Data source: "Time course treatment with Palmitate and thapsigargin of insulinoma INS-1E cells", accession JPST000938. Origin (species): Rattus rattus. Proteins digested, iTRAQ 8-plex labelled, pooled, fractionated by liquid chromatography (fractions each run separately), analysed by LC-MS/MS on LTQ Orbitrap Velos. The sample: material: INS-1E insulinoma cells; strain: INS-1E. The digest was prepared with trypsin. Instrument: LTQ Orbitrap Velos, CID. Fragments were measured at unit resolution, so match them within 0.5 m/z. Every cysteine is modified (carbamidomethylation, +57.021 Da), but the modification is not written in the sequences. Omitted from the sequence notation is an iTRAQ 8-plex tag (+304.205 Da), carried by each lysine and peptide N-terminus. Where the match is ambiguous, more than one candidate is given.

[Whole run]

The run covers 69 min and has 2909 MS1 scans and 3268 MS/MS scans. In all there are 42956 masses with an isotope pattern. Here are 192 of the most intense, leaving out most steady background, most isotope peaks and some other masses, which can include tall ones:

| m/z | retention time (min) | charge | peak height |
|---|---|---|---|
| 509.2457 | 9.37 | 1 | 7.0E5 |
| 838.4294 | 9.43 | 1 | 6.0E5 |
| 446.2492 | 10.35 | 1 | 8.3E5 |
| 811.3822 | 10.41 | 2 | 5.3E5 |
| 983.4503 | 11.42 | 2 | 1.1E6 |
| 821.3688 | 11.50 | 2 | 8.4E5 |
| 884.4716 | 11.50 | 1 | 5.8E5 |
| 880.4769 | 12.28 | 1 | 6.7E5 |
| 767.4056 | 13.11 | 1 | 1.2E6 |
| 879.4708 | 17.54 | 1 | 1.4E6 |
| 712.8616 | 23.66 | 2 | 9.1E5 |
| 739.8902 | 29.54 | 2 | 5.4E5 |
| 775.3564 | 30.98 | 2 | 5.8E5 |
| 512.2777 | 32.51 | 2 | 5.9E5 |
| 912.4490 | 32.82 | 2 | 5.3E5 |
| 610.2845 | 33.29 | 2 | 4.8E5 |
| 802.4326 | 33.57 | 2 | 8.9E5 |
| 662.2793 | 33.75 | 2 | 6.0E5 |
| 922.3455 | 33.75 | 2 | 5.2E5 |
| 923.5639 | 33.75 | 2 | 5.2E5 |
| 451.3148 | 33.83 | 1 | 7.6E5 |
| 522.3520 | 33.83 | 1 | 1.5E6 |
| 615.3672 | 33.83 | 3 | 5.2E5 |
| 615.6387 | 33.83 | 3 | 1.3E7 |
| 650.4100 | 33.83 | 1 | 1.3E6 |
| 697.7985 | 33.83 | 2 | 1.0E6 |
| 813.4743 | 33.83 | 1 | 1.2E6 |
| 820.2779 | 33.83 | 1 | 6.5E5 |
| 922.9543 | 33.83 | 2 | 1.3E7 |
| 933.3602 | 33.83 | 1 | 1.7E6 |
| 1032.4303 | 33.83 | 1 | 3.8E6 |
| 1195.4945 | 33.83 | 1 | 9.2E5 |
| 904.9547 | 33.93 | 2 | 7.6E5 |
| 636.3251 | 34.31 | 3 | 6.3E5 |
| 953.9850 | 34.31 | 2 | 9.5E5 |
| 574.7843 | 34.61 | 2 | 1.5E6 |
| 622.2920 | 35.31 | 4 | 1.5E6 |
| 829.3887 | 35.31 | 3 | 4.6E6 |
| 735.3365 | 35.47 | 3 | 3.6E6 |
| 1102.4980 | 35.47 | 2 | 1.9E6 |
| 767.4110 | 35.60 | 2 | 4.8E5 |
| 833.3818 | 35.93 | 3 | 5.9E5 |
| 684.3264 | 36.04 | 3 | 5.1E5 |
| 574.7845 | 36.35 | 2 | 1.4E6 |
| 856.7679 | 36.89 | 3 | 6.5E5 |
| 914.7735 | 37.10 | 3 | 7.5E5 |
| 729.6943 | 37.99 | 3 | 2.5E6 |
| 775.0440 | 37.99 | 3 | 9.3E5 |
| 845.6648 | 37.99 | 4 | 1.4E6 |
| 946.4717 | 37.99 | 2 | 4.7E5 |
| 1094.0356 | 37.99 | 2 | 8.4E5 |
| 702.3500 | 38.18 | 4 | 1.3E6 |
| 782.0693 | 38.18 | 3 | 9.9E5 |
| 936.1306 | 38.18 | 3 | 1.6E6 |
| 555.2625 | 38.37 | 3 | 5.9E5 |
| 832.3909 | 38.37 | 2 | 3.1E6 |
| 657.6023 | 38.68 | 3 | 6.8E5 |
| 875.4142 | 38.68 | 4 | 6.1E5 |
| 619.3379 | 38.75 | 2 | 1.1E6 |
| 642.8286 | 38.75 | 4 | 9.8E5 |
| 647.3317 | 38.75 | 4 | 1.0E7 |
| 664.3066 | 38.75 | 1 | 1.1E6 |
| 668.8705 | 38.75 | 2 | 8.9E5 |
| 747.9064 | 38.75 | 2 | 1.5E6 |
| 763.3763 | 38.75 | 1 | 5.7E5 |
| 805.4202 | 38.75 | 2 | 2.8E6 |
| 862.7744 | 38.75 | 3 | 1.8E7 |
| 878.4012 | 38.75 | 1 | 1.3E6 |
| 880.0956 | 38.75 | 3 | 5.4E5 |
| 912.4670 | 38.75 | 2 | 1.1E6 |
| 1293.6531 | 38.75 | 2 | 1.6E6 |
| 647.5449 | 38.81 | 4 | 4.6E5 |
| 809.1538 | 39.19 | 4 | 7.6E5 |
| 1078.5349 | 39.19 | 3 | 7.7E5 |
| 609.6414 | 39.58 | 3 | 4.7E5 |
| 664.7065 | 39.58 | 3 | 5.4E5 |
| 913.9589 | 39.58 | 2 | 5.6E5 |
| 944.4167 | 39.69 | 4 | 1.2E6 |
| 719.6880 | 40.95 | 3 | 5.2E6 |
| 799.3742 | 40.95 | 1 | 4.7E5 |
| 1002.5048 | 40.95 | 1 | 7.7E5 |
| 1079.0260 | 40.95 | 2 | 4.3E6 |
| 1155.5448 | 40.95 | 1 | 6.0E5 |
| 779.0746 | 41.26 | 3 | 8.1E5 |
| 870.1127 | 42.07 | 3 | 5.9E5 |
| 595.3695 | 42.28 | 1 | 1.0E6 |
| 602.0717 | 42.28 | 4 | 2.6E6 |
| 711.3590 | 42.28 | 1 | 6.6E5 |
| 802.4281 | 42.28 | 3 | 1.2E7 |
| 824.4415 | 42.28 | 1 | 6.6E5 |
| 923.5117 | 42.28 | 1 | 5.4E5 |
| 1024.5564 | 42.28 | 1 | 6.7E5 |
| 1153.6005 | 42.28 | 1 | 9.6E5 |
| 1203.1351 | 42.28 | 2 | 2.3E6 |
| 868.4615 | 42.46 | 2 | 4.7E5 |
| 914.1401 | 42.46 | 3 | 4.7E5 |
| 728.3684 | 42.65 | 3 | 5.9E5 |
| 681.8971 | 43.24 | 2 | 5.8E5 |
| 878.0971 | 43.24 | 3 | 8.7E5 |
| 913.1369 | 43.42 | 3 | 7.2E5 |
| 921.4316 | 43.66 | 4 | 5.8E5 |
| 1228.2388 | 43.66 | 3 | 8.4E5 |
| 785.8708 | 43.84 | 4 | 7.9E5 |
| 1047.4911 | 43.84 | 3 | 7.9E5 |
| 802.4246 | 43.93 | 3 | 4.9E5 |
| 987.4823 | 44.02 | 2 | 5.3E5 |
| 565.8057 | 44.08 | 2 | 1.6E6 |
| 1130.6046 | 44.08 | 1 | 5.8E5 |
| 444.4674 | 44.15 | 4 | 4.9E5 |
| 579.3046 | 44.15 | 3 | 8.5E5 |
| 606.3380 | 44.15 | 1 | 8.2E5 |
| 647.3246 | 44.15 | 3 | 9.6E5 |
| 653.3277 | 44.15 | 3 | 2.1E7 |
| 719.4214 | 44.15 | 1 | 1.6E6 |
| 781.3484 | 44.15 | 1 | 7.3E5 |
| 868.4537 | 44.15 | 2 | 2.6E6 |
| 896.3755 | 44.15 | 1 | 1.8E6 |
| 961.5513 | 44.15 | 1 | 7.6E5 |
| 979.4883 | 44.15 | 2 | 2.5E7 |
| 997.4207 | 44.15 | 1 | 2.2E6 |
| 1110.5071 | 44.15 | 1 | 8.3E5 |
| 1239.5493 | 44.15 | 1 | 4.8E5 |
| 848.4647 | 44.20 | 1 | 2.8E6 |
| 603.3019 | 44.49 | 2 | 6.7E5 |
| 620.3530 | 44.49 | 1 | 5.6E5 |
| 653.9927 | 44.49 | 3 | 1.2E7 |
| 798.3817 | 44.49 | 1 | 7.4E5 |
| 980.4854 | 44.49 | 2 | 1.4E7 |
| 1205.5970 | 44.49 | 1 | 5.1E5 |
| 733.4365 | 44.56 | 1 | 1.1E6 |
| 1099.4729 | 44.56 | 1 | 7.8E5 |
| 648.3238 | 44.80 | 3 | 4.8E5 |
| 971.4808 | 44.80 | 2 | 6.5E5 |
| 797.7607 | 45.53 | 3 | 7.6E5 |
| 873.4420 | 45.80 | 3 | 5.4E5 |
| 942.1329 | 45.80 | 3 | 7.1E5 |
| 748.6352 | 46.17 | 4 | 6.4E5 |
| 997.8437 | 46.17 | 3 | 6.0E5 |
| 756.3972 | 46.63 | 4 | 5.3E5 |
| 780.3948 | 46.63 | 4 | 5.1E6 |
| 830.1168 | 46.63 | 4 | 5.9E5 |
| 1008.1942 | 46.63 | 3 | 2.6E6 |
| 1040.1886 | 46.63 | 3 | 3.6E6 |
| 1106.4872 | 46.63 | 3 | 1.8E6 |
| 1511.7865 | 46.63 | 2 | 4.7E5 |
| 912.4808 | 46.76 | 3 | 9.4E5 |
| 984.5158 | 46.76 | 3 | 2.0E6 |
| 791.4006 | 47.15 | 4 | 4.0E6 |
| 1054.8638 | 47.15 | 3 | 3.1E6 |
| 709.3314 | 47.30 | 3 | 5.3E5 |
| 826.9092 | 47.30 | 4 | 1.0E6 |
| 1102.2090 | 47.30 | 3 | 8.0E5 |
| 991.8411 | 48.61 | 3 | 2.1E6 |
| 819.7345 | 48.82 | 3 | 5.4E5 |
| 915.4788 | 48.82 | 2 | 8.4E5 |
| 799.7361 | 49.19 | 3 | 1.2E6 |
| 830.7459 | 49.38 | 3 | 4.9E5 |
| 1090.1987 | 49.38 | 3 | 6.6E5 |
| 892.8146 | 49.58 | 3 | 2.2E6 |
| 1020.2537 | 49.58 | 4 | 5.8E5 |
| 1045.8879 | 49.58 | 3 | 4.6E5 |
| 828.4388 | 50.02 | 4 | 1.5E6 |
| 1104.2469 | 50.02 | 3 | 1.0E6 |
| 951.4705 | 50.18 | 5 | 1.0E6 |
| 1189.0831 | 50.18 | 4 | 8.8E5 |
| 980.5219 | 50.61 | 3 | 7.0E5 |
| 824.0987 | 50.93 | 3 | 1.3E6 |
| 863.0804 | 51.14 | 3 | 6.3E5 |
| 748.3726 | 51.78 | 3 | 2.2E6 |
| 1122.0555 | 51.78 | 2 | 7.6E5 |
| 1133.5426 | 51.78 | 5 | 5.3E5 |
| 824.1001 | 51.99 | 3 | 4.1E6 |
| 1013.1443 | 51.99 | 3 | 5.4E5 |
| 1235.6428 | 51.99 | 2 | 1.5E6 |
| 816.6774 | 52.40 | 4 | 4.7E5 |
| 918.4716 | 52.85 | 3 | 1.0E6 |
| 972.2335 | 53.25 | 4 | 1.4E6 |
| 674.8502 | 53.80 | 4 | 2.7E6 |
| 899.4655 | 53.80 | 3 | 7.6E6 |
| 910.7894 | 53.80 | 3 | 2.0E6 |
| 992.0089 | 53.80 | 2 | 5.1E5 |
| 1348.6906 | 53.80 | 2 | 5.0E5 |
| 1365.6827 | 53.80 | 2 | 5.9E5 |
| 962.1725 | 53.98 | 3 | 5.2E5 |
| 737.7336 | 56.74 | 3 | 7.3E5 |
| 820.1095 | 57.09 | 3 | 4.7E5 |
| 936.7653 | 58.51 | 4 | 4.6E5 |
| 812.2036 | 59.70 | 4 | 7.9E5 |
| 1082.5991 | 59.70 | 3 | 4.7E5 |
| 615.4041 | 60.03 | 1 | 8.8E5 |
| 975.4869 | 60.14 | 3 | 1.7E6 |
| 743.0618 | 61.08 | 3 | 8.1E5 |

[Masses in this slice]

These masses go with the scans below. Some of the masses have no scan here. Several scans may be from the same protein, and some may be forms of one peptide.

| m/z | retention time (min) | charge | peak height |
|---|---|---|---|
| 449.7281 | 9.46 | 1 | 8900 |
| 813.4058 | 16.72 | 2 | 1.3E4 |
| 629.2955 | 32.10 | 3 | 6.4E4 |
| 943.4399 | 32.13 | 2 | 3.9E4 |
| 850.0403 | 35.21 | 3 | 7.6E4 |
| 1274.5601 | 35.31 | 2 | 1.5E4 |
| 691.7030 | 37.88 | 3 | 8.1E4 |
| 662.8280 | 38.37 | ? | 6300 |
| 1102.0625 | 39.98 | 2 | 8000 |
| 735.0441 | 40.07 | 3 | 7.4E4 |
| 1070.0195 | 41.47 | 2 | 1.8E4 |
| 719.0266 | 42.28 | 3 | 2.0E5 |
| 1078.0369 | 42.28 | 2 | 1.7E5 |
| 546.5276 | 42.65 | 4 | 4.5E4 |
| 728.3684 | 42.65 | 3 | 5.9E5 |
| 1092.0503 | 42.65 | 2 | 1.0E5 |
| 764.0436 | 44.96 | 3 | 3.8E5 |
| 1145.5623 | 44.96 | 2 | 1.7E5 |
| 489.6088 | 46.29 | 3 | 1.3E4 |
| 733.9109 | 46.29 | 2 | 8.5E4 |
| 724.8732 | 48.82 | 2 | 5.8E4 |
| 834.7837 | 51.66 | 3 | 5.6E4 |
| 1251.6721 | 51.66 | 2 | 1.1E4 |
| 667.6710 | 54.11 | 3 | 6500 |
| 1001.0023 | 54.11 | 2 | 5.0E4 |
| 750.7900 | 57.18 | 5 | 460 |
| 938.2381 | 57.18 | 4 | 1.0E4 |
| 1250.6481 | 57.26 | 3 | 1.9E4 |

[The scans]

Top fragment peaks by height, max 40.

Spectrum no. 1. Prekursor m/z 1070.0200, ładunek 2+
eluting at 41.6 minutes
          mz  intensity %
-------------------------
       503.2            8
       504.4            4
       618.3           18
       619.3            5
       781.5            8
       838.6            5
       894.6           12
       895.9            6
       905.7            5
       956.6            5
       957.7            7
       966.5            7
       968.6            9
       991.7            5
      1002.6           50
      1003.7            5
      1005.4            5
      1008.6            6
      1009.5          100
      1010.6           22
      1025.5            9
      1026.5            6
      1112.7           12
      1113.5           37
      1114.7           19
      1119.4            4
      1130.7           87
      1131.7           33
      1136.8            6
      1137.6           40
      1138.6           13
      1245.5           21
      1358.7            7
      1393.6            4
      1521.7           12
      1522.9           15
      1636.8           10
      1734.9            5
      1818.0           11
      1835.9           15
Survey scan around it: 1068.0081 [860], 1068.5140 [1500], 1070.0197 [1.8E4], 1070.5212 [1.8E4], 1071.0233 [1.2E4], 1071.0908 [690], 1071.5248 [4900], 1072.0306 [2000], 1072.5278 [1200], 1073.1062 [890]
Proposed peptide: TDD[Dehydrated]YLDQPCLETINR (45%) or T[Dehydrated]DDYLDQPCLETINR (25%) or TD[Dehydrated]DYLDQPCLETINR (20%)
Protein: Rab GDP dissociation inhibitor alpha (Gdi1, P50398, Rattus norvegicus)
Ions assigned, assuming the first: 618.3: b3, 619.3: b3 isotope, 781.5: b4, 894.6: b5, 905.7: y7, 991.7: b6-H2O, 1002.6: y8, 1003.7: y8 isotope, 1009.5: b6, 1010.6: b6 isotope, 1112.7: y9-H2O, 1113.5: y9-NH3, 1114.7: y9-NH3 isotope, 1130.7: y9, 1131.7: y9 isotope, 1137.6: b7, 1138.6: b7 isotope, 1245.5: y10, 1358.7: y11, 1521.7: y12, 1636.8: b11

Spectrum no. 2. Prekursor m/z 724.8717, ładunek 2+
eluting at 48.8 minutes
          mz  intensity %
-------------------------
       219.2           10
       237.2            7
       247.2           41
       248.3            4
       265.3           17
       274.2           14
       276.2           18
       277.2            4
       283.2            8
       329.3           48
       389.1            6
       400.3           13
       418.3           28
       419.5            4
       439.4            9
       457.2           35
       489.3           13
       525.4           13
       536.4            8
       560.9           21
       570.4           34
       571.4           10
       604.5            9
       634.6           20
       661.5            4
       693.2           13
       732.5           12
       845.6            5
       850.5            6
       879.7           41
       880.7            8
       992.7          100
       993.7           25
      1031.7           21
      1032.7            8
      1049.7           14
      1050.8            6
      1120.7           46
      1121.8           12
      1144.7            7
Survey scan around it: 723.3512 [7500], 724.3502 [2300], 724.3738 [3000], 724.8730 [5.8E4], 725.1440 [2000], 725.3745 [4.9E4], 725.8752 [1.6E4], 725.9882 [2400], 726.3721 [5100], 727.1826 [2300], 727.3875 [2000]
Proposed peptide: IADQFLGAM[Oxidation]Y (99%)
Protein: Lysine-specific histone demethylase (Kdm1a, A0ABK0LI04, Rattus norvegicus)
Ions assigned: 329.3: y2, 400.3: y3, 418.3: b1, 419.5: b1 isotope, 439.4: y4-H2O, 457.2: y4, 489.3: b2, 570.4: y5, 571.4: y5 isotope, 604.5: b3, 732.5: b4, 845.6: y7, 879.7: b5, 880.7: b5 isotope, 992.7: b6, 993.7: b6 isotope, 1031.7: y9 or b7-H2O, 1049.7: b7, 1050.8: b7 isotope, 1120.7: b8, 1121.8: b8 isotope

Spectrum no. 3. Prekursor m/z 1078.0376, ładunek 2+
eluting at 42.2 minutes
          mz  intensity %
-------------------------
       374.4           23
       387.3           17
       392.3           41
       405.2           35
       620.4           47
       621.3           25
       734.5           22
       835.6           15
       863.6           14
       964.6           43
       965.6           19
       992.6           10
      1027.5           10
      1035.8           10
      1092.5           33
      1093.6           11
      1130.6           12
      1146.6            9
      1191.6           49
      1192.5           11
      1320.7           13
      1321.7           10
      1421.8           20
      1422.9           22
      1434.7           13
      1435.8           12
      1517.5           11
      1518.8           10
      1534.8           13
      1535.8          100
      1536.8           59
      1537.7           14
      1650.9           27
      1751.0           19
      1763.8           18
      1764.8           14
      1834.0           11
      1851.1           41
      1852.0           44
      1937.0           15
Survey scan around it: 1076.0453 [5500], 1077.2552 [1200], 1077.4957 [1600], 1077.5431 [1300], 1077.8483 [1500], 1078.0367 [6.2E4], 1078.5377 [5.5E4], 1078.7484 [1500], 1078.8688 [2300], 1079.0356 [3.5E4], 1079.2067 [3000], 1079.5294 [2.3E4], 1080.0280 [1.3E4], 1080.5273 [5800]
Proposed peptide: SLDTNEVTQEITDETR (99%)
Protein: Mitogen-activated protein kinase kinase kinase kinase (Map4k2, A6HZG5, Rattus norvegicus)
Ions assigned: 387.3: y3-H2O, 392.3: b1, 405.2: y3, 620.4: b3, 621.3: y5, 734.5: y6, 835.6: b5, 863.6: y7, 964.6: b6, 965.6: b6 isotope, 1035.8: a7, 1092.5: y9, 1093.6: y9 isotope, 1146.6: b8-H2O, 1191.6: y10, 1192.5: y10 isotope, 1320.7: y11, 1321.7: y11 isotope, 1421.8: b10, 1422.9: b10 isotope, 1434.7: y12, 1435.8: y12 isotope, 1518.8: y13-NH3, 1534.8: b11, 1535.8: y13, 1536.8: y13 isotope, 1650.9: y14, 1751.0: b13, 1763.8: y15, 1764.8: y15 isotope

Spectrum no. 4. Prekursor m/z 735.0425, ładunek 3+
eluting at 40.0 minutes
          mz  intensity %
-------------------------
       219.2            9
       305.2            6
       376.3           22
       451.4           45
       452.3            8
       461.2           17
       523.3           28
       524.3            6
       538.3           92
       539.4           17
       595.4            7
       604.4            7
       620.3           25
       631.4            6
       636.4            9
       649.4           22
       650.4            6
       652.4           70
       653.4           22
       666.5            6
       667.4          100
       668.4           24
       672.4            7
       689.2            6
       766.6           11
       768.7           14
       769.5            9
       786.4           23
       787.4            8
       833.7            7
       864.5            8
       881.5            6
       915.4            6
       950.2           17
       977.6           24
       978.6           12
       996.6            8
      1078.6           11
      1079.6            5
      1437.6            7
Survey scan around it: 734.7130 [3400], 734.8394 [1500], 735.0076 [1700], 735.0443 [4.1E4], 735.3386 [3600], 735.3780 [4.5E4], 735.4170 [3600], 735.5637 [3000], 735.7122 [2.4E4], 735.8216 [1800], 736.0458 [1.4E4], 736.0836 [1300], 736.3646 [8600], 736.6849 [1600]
Proposed peptide: AFEPDLTEDDVESK (99%)
Protein: GATA zinc finger domain containing 2A (Gatad2a, A0ABK0LDI1, Rattus norvegicus)
Ions assigned: 376.3: b1, 451.4: y1, 452.3: y1 isotope, 523.3: b2, 524.3: b2 isotope, 538.3: y2, 539.4: y2 isotope, 595.4: b8-H2O++, 604.4: b8++, 649.4: y3-H2O, 652.4: b3, 653.4: b3 isotope, 667.4: y3, 668.4: y3 isotope, 766.6: y4, 768.7: b11++, 833.7: b12++, 864.5: b5, 881.5: y5, 977.6: b6, 996.6: y6, 1078.6: b7, 1079.6: b7 isotope, 1437.6: b10

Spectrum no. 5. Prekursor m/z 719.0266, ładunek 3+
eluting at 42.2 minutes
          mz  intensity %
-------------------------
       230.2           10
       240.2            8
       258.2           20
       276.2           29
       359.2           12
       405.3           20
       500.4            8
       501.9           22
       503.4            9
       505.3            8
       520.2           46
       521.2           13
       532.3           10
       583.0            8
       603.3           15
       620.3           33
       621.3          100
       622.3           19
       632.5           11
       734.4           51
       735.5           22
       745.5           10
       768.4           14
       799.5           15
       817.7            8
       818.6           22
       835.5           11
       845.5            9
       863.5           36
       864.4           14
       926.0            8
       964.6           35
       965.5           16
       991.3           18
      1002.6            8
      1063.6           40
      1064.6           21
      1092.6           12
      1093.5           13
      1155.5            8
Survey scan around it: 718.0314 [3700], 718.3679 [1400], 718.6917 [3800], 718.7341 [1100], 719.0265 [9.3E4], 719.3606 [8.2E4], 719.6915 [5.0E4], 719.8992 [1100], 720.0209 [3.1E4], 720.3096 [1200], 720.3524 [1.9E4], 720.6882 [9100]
Same neutral mass as scan 3, at another charge and at about the same time. Shared peaks include that scan's b3, b5, b6, y3, y5, y6, y7 and y9.
Proposed peptide: SLDTNEVTQEITDETR (99%)
Protein: Mitogen-activated protein kinase kinase kinase kinase (Map4k2, A6HZG5, Rattus norvegicus)
Ions assigned: 258.2: y2-H2O, 276.2: y2, 405.3: y3, 505.3: b2, 520.2: y4, 521.2: y4 isotope, 532.3: b7++, 583.0: b8++, 603.3: y5-H2O, 620.3: b3, 621.3: y5, 622.3: y5 isotope, 734.4: y6, 735.5: y6 isotope, 768.4: y13++, 818.6: b12++, 835.5: b5, 845.5: y7-H2O, 863.5: y7, 864.4: y7 isotope, 964.6: b6, 965.5: b6 isotope, 991.3: b15++ or y8, 1063.6: b7, 1064.6: b7 isotope, 1092.6: y9

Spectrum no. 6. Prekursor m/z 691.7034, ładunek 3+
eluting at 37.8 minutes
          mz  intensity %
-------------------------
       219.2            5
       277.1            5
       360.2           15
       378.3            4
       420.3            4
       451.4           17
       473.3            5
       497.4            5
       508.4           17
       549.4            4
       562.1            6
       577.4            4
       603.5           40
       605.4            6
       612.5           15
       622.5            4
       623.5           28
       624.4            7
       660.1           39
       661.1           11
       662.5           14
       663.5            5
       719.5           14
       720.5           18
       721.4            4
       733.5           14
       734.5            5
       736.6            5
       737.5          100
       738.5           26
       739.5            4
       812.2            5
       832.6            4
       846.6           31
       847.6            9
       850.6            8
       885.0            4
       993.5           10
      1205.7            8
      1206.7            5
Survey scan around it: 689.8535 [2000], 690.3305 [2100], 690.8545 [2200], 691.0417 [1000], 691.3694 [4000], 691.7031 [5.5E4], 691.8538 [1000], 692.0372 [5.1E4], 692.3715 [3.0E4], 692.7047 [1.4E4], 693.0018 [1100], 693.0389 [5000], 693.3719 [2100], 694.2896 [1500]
Proposed peptide: DEIAIM[Oxidation]ETINN[Deamidated]GK (75%) or DEIAIM[Oxidation]ETIN[Deamidated]NGK (20%)
Protein: 4-trimethylaminobutyraldehyde dehydrogenase (Aldh9a1, Q9JLJ3, Rattus norvegicus)
Ions assigned, assuming the first: 420.3: b1, 451.4: y1, 497.4: b6++, 508.4: y2, 549.4: b2, 562.1: b7++, 603.5: b8-H2O++, 612.5: b8++, 623.5: y3, 624.4: y3 isotope, 660.1: b9-H2O++, 662.5: b3, 663.5: b3 isotope, 719.5: y4-H2O, 720.5: y4-NH3, 721.4: y4-NH3 isotope, 733.5: b4, 734.5: b4 isotope, 737.5: y4, 738.5: y4 isotope, 812.2: b12++, 832.6: y5-H2O, 846.6: b5, 847.6: b5 isotope, 850.6: y5, 993.5: b6, 1205.7: b8-H2O, 1206.7: b8-H2O isotope

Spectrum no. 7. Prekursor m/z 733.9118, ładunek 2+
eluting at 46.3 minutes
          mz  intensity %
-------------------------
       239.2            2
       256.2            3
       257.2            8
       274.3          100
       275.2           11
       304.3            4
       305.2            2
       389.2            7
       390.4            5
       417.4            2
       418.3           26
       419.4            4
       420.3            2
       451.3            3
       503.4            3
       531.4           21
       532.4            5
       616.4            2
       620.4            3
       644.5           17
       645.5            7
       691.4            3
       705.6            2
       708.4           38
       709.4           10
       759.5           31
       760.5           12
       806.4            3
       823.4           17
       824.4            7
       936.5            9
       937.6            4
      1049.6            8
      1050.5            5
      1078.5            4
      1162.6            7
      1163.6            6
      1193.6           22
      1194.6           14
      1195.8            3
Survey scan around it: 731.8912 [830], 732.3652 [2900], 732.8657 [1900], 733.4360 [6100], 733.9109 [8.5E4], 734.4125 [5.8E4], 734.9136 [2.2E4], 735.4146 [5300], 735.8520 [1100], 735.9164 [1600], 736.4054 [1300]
Proposed peptide: LLLN[Deamidated]GFDDVR (99%)
Protein: Ankyrin repeat and sterile alpha motif domain containing 1A (Anks1a, A0A8I6AJG9, Rattus norvegicus)
Ions assigned: 256.2: y2-H2O, 257.2: y2-NH3, 274.3: y2, 389.2: y3, 418.3: b1, 419.4: b1 isotope, 503.4: a2, 531.4: b2, 532.4: b2 isotope, 616.4: a3, 644.5: b3, 645.5: b3 isotope, 691.4: y6-NH3, 708.4: y6, 709.4: y6 isotope, 759.5: b4, 760.5: b4 isotope, 806.4: y7-NH3, 823.4: y7, 824.4: y7 isotope, 936.5: y8, 937.6: y8 isotope, 1049.6: y9, 1050.5: y9 isotope, 1078.5: b7, 1193.6: b8, 1194.6: b8 isotope

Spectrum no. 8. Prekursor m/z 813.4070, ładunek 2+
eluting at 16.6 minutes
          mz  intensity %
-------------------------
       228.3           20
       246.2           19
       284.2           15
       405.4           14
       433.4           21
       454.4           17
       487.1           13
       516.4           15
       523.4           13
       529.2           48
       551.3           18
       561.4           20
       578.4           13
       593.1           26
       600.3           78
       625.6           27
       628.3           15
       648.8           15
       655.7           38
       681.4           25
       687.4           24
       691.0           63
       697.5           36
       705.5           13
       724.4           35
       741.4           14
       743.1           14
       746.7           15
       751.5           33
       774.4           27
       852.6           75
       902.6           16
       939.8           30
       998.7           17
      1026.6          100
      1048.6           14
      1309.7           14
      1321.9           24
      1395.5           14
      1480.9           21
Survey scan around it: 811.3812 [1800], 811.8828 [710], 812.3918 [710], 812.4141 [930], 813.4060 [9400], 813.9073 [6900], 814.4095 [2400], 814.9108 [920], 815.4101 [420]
Proposed peptide: QQYQSSPDAAVQ (99%)
Protein: 3-phosphoinositide-dependent protein kinase 1 (Pdpk1, O55173, Rattus norvegicus)
Ions assigned: 228.3: y2-H2O, 246.2: y2, 405.4: a1, 433.4: b1, 561.4: b2, 600.3: y6, 687.4: y7, 724.4: b3, 774.4: y8, 852.6: b4, 902.6: y9, 1026.6: b6, 1048.6: y10-NH3, 1309.7: b9

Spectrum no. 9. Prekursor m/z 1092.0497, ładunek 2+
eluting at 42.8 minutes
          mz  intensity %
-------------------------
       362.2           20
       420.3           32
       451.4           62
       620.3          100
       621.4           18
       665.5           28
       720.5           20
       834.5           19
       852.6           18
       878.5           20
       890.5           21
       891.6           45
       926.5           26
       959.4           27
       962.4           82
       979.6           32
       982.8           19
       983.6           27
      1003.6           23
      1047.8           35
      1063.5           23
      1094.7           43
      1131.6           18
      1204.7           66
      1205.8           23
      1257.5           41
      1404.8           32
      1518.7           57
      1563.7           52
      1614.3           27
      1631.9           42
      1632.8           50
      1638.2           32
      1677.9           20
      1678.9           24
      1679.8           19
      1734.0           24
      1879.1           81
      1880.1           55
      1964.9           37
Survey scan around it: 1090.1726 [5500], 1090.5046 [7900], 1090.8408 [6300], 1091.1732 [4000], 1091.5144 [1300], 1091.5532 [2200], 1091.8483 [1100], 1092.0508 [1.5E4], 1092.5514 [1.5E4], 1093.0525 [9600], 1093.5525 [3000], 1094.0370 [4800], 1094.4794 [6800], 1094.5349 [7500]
Proposed peptide: SIDEDDDYFNLTK (99%)
Protein: Serine/threonine-protein phosphatase CPPED1 (Cpped1, Q66H71, Rattus norvegicus)
Ions assigned: 451.4: y1, 620.3: b3, 621.4: b3 isotope, 665.5: y3, 926.5: y5, 979.6: b6, 1094.7: b7, 1204.7: y7, 1205.8: y7 isotope, 1257.5: b8, 1404.8: b9, 1518.7: b10, 1563.7: y10, 1631.9: b11, 1632.8: b11 isotope, 1678.9: y11, 1679.8: y11 isotope

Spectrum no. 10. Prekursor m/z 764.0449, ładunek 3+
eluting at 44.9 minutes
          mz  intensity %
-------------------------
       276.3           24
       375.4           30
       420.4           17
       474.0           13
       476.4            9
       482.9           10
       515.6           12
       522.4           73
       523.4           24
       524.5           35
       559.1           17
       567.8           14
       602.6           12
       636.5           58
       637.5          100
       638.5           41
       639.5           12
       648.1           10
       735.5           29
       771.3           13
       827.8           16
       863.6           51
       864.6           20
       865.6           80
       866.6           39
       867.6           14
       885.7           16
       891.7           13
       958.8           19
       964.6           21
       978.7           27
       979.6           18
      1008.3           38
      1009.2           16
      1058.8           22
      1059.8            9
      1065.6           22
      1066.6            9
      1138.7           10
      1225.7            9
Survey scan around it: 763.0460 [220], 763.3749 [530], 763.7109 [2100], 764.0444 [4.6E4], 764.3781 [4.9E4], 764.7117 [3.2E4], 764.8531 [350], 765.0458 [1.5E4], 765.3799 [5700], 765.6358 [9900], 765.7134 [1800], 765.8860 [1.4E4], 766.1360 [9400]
Proposed peptide: DSEVQTTSCLDLDFVTR (99%)
Protein: Myb-binding protein 1A (Mybbp1a, O35821, Rattus norvegicus)
Ions assigned: 276.3: y2, 375.4: y3, 420.4: b1, 482.9: b6++, 522.4: y4, 523.4: y4 isotope, 636.5: b3, 637.5: y5, 638.5: y5 isotope, 648.1: b9-H2O++, 735.5: b4, 771.3: b11++, 827.8: b12++ or y14++, 863.6: b5, 864.6: b5 isotope, 865.6: y7, 866.6: y7 isotope, 958.8: b14++, 964.6: b6, 978.7: y8, 979.6: y8 isotope, 1008.3: b15++, 1058.8: b16++, 1065.6: b7, 1066.6: b7 isotope, 1138.7: y9, 1225.7: y10

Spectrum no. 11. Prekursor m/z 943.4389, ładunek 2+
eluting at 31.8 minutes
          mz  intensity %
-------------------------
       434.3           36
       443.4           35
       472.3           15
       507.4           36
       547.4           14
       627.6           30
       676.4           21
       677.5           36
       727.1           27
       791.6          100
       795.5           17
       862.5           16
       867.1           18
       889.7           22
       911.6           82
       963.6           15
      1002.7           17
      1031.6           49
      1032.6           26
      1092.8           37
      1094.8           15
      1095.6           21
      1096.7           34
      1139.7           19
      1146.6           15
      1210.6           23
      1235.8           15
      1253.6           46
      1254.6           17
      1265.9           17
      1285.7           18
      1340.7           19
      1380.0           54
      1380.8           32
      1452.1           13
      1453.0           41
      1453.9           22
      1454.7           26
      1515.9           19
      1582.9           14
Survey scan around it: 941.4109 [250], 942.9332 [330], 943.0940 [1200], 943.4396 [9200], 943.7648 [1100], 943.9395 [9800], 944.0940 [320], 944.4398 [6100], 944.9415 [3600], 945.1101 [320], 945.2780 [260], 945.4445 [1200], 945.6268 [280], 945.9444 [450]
Proposed peptide: ELEDATETADAM[Oxidation]NR (99%)
Protein: Myosin-9 (Myh9, Q62812, Rattus norvegicus)
Ions assigned: 434.3: b1, 507.4: y4, 547.4: b2, 676.4: b3, 727.1: y13++, 791.6: b4, 862.5: b5, 963.6: b6, 1092.8: b7, 1095.6: y10, 1210.6: y11, 1380.0: b10, 1380.8: b10 isotope, 1453.0: y13, 1453.9: y13 isotope

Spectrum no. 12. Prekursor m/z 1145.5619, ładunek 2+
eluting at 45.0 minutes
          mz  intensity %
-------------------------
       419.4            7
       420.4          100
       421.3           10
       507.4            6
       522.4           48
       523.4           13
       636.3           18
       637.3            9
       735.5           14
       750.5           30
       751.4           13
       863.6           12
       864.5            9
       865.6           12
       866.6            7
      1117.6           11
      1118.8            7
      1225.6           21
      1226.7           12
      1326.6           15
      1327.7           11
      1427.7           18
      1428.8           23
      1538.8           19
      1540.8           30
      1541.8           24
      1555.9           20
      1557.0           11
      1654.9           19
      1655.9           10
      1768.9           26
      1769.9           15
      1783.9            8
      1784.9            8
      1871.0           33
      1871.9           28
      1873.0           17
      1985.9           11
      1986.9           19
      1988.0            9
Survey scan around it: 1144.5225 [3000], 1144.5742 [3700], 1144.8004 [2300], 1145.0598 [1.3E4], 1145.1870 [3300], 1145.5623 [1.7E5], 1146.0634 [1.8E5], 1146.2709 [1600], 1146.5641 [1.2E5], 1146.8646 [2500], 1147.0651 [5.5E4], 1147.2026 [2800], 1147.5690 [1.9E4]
Same neutral mass as scan 10, at another charge and at about the same time. Shared peaks include that scan's b1, b3, b4, b5, y4, y7 and y10.
Proposed peptide: DSEVQTTSCLDLDFVTR (99%)
Protein: Myb-binding protein 1A (Mybbp1a, O35821, Rattus norvegicus)
Ions assigned: 420.4: b1, 421.3: b1 isotope, 507.4: b2, 522.4: y4, 523.4: y4 isotope, 636.3: b3, 735.5: b4, 750.5: y6, 751.4: y6 isotope, 863.6: b5, 865.6: y7, 866.6: y7 isotope, 1225.6: y10, 1226.7: y10 isotope, 1326.6: y11, 1327.7: y11 isotope, 1427.7: y12, 1538.8: y13-NH3, 1540.8: b11, 1541.8: b11 isotope, 1555.9: y13, 1557.0: y13 isotope, 1654.9: y14, 1655.9: y14 isotope, 1768.9: b13, 1769.9: b13 isotope, 1783.9: y15, 1784.9: y15 isotope, 1871.0: y16, 1871.9: y16 isotope

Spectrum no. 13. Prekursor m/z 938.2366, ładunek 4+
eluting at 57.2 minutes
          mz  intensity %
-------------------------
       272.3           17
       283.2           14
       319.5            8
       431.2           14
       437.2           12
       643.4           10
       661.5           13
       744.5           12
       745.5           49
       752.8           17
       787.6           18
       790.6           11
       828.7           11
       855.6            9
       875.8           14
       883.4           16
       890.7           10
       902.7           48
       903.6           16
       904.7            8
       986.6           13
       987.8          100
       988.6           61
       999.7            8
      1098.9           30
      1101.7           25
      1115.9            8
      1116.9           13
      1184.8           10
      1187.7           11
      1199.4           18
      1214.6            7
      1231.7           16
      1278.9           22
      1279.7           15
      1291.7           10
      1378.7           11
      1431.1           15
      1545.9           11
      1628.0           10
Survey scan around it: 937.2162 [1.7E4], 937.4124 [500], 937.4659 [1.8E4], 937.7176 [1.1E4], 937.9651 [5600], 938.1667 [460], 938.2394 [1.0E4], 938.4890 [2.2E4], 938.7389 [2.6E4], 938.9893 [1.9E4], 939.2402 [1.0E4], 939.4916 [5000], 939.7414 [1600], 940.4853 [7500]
Proposed peptide: EQVLQPVSAEM[Oxidation]LELDIQEVYQPGSVLDFPR (90%)
Protein: Guanine nucleotide-binding protein-like 1 (Gnl1, Q6MG06, Rattus norvegicus)
Ions assigned: 272.3: y2, 643.4: b3-H2O, 661.5: b3, 890.7: y8, 902.7: b5, 903.6: b5 isotope, 987.8: y9, 999.7: b6, 1098.9: b7, 1115.9: y10, 1278.9: y11, 1279.7: y11 isotope, 1431.1: b22++, 1628.0: b12-H2O

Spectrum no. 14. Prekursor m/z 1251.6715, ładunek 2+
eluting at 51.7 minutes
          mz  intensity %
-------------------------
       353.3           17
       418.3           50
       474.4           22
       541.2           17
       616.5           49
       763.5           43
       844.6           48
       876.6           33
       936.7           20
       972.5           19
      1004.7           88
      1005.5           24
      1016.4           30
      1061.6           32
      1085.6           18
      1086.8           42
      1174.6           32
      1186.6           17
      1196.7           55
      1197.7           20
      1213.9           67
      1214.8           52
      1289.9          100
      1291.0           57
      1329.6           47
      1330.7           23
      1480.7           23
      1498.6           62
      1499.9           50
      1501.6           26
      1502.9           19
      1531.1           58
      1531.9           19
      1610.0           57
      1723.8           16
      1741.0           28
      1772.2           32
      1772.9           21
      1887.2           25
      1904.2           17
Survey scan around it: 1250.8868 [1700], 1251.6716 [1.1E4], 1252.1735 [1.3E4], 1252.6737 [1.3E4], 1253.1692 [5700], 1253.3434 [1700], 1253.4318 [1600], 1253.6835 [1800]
Proposed peptide: LSEELQGLDQLQLDNDVLR (99%)
Protein: Upstream stimulatory factor 1 (Usf1, Q5HZX6, Rattus norvegicus)
Ions assigned: 418.3: b1, 616.5: y5, 763.5: b4, 844.6: y7, 876.6: b5, 972.5: y8, 1004.7: b6, 1005.5: b6 isotope, 1061.6: b7, 1085.6: y9, 1174.6: b8, 1213.9: y10, 1214.8: y10 isotope, 1289.9: b9, 1291.0: b9 isotope, 1480.7: y13-H2O, 1498.6: y13, 1502.9: a11, 1531.1: b11, 1772.2: b13, 1887.2: b14

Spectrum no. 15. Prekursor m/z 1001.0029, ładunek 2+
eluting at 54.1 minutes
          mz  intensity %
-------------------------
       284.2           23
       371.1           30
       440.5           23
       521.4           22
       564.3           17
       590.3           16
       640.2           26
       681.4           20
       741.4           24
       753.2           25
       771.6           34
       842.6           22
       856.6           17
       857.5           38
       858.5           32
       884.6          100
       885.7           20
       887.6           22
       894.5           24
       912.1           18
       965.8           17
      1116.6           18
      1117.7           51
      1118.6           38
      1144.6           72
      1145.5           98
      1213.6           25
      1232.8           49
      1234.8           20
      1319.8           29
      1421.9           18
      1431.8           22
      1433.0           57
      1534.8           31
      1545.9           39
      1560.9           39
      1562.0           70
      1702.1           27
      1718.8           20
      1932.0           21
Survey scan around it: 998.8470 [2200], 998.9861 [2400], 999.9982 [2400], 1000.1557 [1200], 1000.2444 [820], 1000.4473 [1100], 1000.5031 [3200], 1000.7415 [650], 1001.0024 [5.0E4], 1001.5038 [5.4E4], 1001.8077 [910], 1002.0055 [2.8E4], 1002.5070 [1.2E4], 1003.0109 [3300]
Proposed peptide: YSESLLFSSLESATY (85%)
Protein: Mitochondrial import receptor subunit TOM34 (Tomm34, Q3KRD5, Rattus norvegicus)
Ions assigned: 440.5: a1, 771.6: b4, 856.6: a5, 857.5: y8, 884.6: b5, 885.7: b5 isotope, 1117.7: y10, 1118.6: y10 isotope, 1144.6: b7, 1431.8: b10, 1560.9: b11

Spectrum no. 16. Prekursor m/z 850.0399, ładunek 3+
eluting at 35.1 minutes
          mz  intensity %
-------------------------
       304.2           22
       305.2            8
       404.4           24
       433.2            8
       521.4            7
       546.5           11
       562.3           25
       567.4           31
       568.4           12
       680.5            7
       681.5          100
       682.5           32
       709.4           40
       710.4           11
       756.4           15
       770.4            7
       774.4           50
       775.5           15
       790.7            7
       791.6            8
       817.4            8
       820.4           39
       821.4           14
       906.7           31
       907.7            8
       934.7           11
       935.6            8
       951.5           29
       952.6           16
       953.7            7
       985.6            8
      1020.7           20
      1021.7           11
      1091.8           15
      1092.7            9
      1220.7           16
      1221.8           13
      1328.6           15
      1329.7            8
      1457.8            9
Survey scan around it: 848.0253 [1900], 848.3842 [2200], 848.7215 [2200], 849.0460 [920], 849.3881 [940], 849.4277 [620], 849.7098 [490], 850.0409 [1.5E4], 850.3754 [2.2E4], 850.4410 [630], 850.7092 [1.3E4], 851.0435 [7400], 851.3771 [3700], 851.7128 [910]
Proposed peptide: VYNPQNAEDDM[Oxidation]IEM[Oxidation]EEER (99%)
Protein: Nucleobindin-2 (Nucb2, Q9JI85, Rattus norvegicus)
Ions assigned: 304.2: y2, 404.4: b1, 433.2: y3, 546.5: b7++, 562.3: y4, 567.4: b2, 568.4: b2 isotope, 681.5: b3, 682.5: b3 isotope, 709.4: y5, 710.4: y5 isotope, 790.7: b11-H2O++, 820.4: y6-H2O, 821.4: y6-H2O isotope, 906.7: b5, 907.7: b5 isotope, 934.7: y15++, 951.5: y7, 952.6: y7 isotope, 1020.7: b6, 1021.7: b6 isotope, 1091.8: b7, 1092.7: b7 isotope, 1220.7: b8, 1221.8: b8 isotope, 1328.6: y10, 1329.7: y10 isotope, 1457.8: y11

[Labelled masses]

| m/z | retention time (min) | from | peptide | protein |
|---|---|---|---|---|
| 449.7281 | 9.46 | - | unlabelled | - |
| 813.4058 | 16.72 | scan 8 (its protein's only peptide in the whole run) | QQYQSSPDAAVQ | Pdpk1 (rests on one peptide) |
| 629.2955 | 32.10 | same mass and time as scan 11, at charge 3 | ELEDATETADAM[Oxidation]NR | Myh9 |
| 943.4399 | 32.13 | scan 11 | ELEDATETADAM[Oxidation]NR | Myh9 |
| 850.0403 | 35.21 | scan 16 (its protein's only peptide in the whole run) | VYNPQNAEDDM[Oxidation]IEM[Oxidation]EEER | Nucb2 (rests on one peptide) |
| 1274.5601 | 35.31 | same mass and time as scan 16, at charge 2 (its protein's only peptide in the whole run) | VYNPQNAEDDM[Oxidation]IEM[Oxidation]EEER | Nucb2 (rests on one peptide) |
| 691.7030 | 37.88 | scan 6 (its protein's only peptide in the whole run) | DEIAIM[Oxidation]ETINN[Deamidated]GK (site uncertain) | Aldh9a1 (rests on one peptide) |
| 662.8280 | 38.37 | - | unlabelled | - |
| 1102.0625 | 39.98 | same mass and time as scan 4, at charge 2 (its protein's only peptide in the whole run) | AFEPDLTEDDVESK | Gatad2a (rests on one peptide) |
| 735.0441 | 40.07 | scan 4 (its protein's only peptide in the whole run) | AFEPDLTEDDVESK | Gatad2a (rests on one peptide) |
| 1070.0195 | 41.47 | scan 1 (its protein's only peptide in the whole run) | TDD[Dehydrated]YLDQPCLETINR (site uncertain) | Gdi1 (rests on one peptide) |
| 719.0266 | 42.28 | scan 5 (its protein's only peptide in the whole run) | SLDTNEVTQEITDETR | Map4k2 (rests on one peptide) |
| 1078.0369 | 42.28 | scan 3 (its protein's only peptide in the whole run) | SLDTNEVTQEITDETR | Map4k2 (rests on one peptide) |
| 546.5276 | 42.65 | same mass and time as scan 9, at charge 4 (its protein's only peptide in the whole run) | SIDEDDDYFNLTK | Cpped1 (rests on one peptide) |
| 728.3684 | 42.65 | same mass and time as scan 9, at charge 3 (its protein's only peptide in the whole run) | SIDEDDDYFNLTK | Cpped1 (rests on one peptide) |
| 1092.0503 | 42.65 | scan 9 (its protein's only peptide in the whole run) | SIDEDDDYFNLTK | Cpped1 (rests on one peptide) |
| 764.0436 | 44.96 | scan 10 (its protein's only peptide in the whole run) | DSEVQTTSCLDLDFVTR | Mybbp1a (rests on one peptide) |
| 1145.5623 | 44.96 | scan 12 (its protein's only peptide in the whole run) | DSEVQTTSCLDLDFVTR | Mybbp1a (rests on one peptide) |
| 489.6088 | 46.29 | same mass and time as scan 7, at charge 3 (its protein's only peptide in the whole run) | LLLN[Deamidated]GFDDVR | Anks1a (rests on one peptide) |
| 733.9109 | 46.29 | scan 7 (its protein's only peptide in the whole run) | LLLN[Deamidated]GFDDVR | Anks1a (rests on one peptide) |
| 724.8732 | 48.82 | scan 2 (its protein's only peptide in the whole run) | IADQFLGAM[Oxidation]Y | Kdm1a (rests on one peptide) |
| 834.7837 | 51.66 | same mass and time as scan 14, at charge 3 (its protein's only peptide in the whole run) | LSEELQGLDQLQLDNDVLR | Usf1 (rests on one peptide) |
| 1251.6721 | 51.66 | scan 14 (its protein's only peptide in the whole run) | LSEELQGLDQLQLDNDVLR | Usf1 (rests on one peptide) |
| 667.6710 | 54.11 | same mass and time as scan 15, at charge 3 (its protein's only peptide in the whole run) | YSESLLFSSLESATY | Tomm34 (rests on one peptide) |
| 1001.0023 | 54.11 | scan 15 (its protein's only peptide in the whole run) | YSESLLFSSLESATY | Tomm34 (rests on one peptide) |
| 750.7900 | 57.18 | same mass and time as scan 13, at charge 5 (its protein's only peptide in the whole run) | EQVLQPVSAEM[Oxidation]LELDIQEVYQPGSVLDFPR | Gnl1 (rests on one peptide) |
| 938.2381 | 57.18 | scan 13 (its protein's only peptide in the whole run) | EQVLQPVSAEM[Oxidation]LELDIQEVYQPGSVLDFPR | Gnl1 (rests on one peptide) |
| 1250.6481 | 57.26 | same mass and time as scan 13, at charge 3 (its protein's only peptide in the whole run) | EQVLQPVSAEM[Oxidation]LELDIQEVYQPGSVLDFPR | Gnl1 (rests on one peptide) |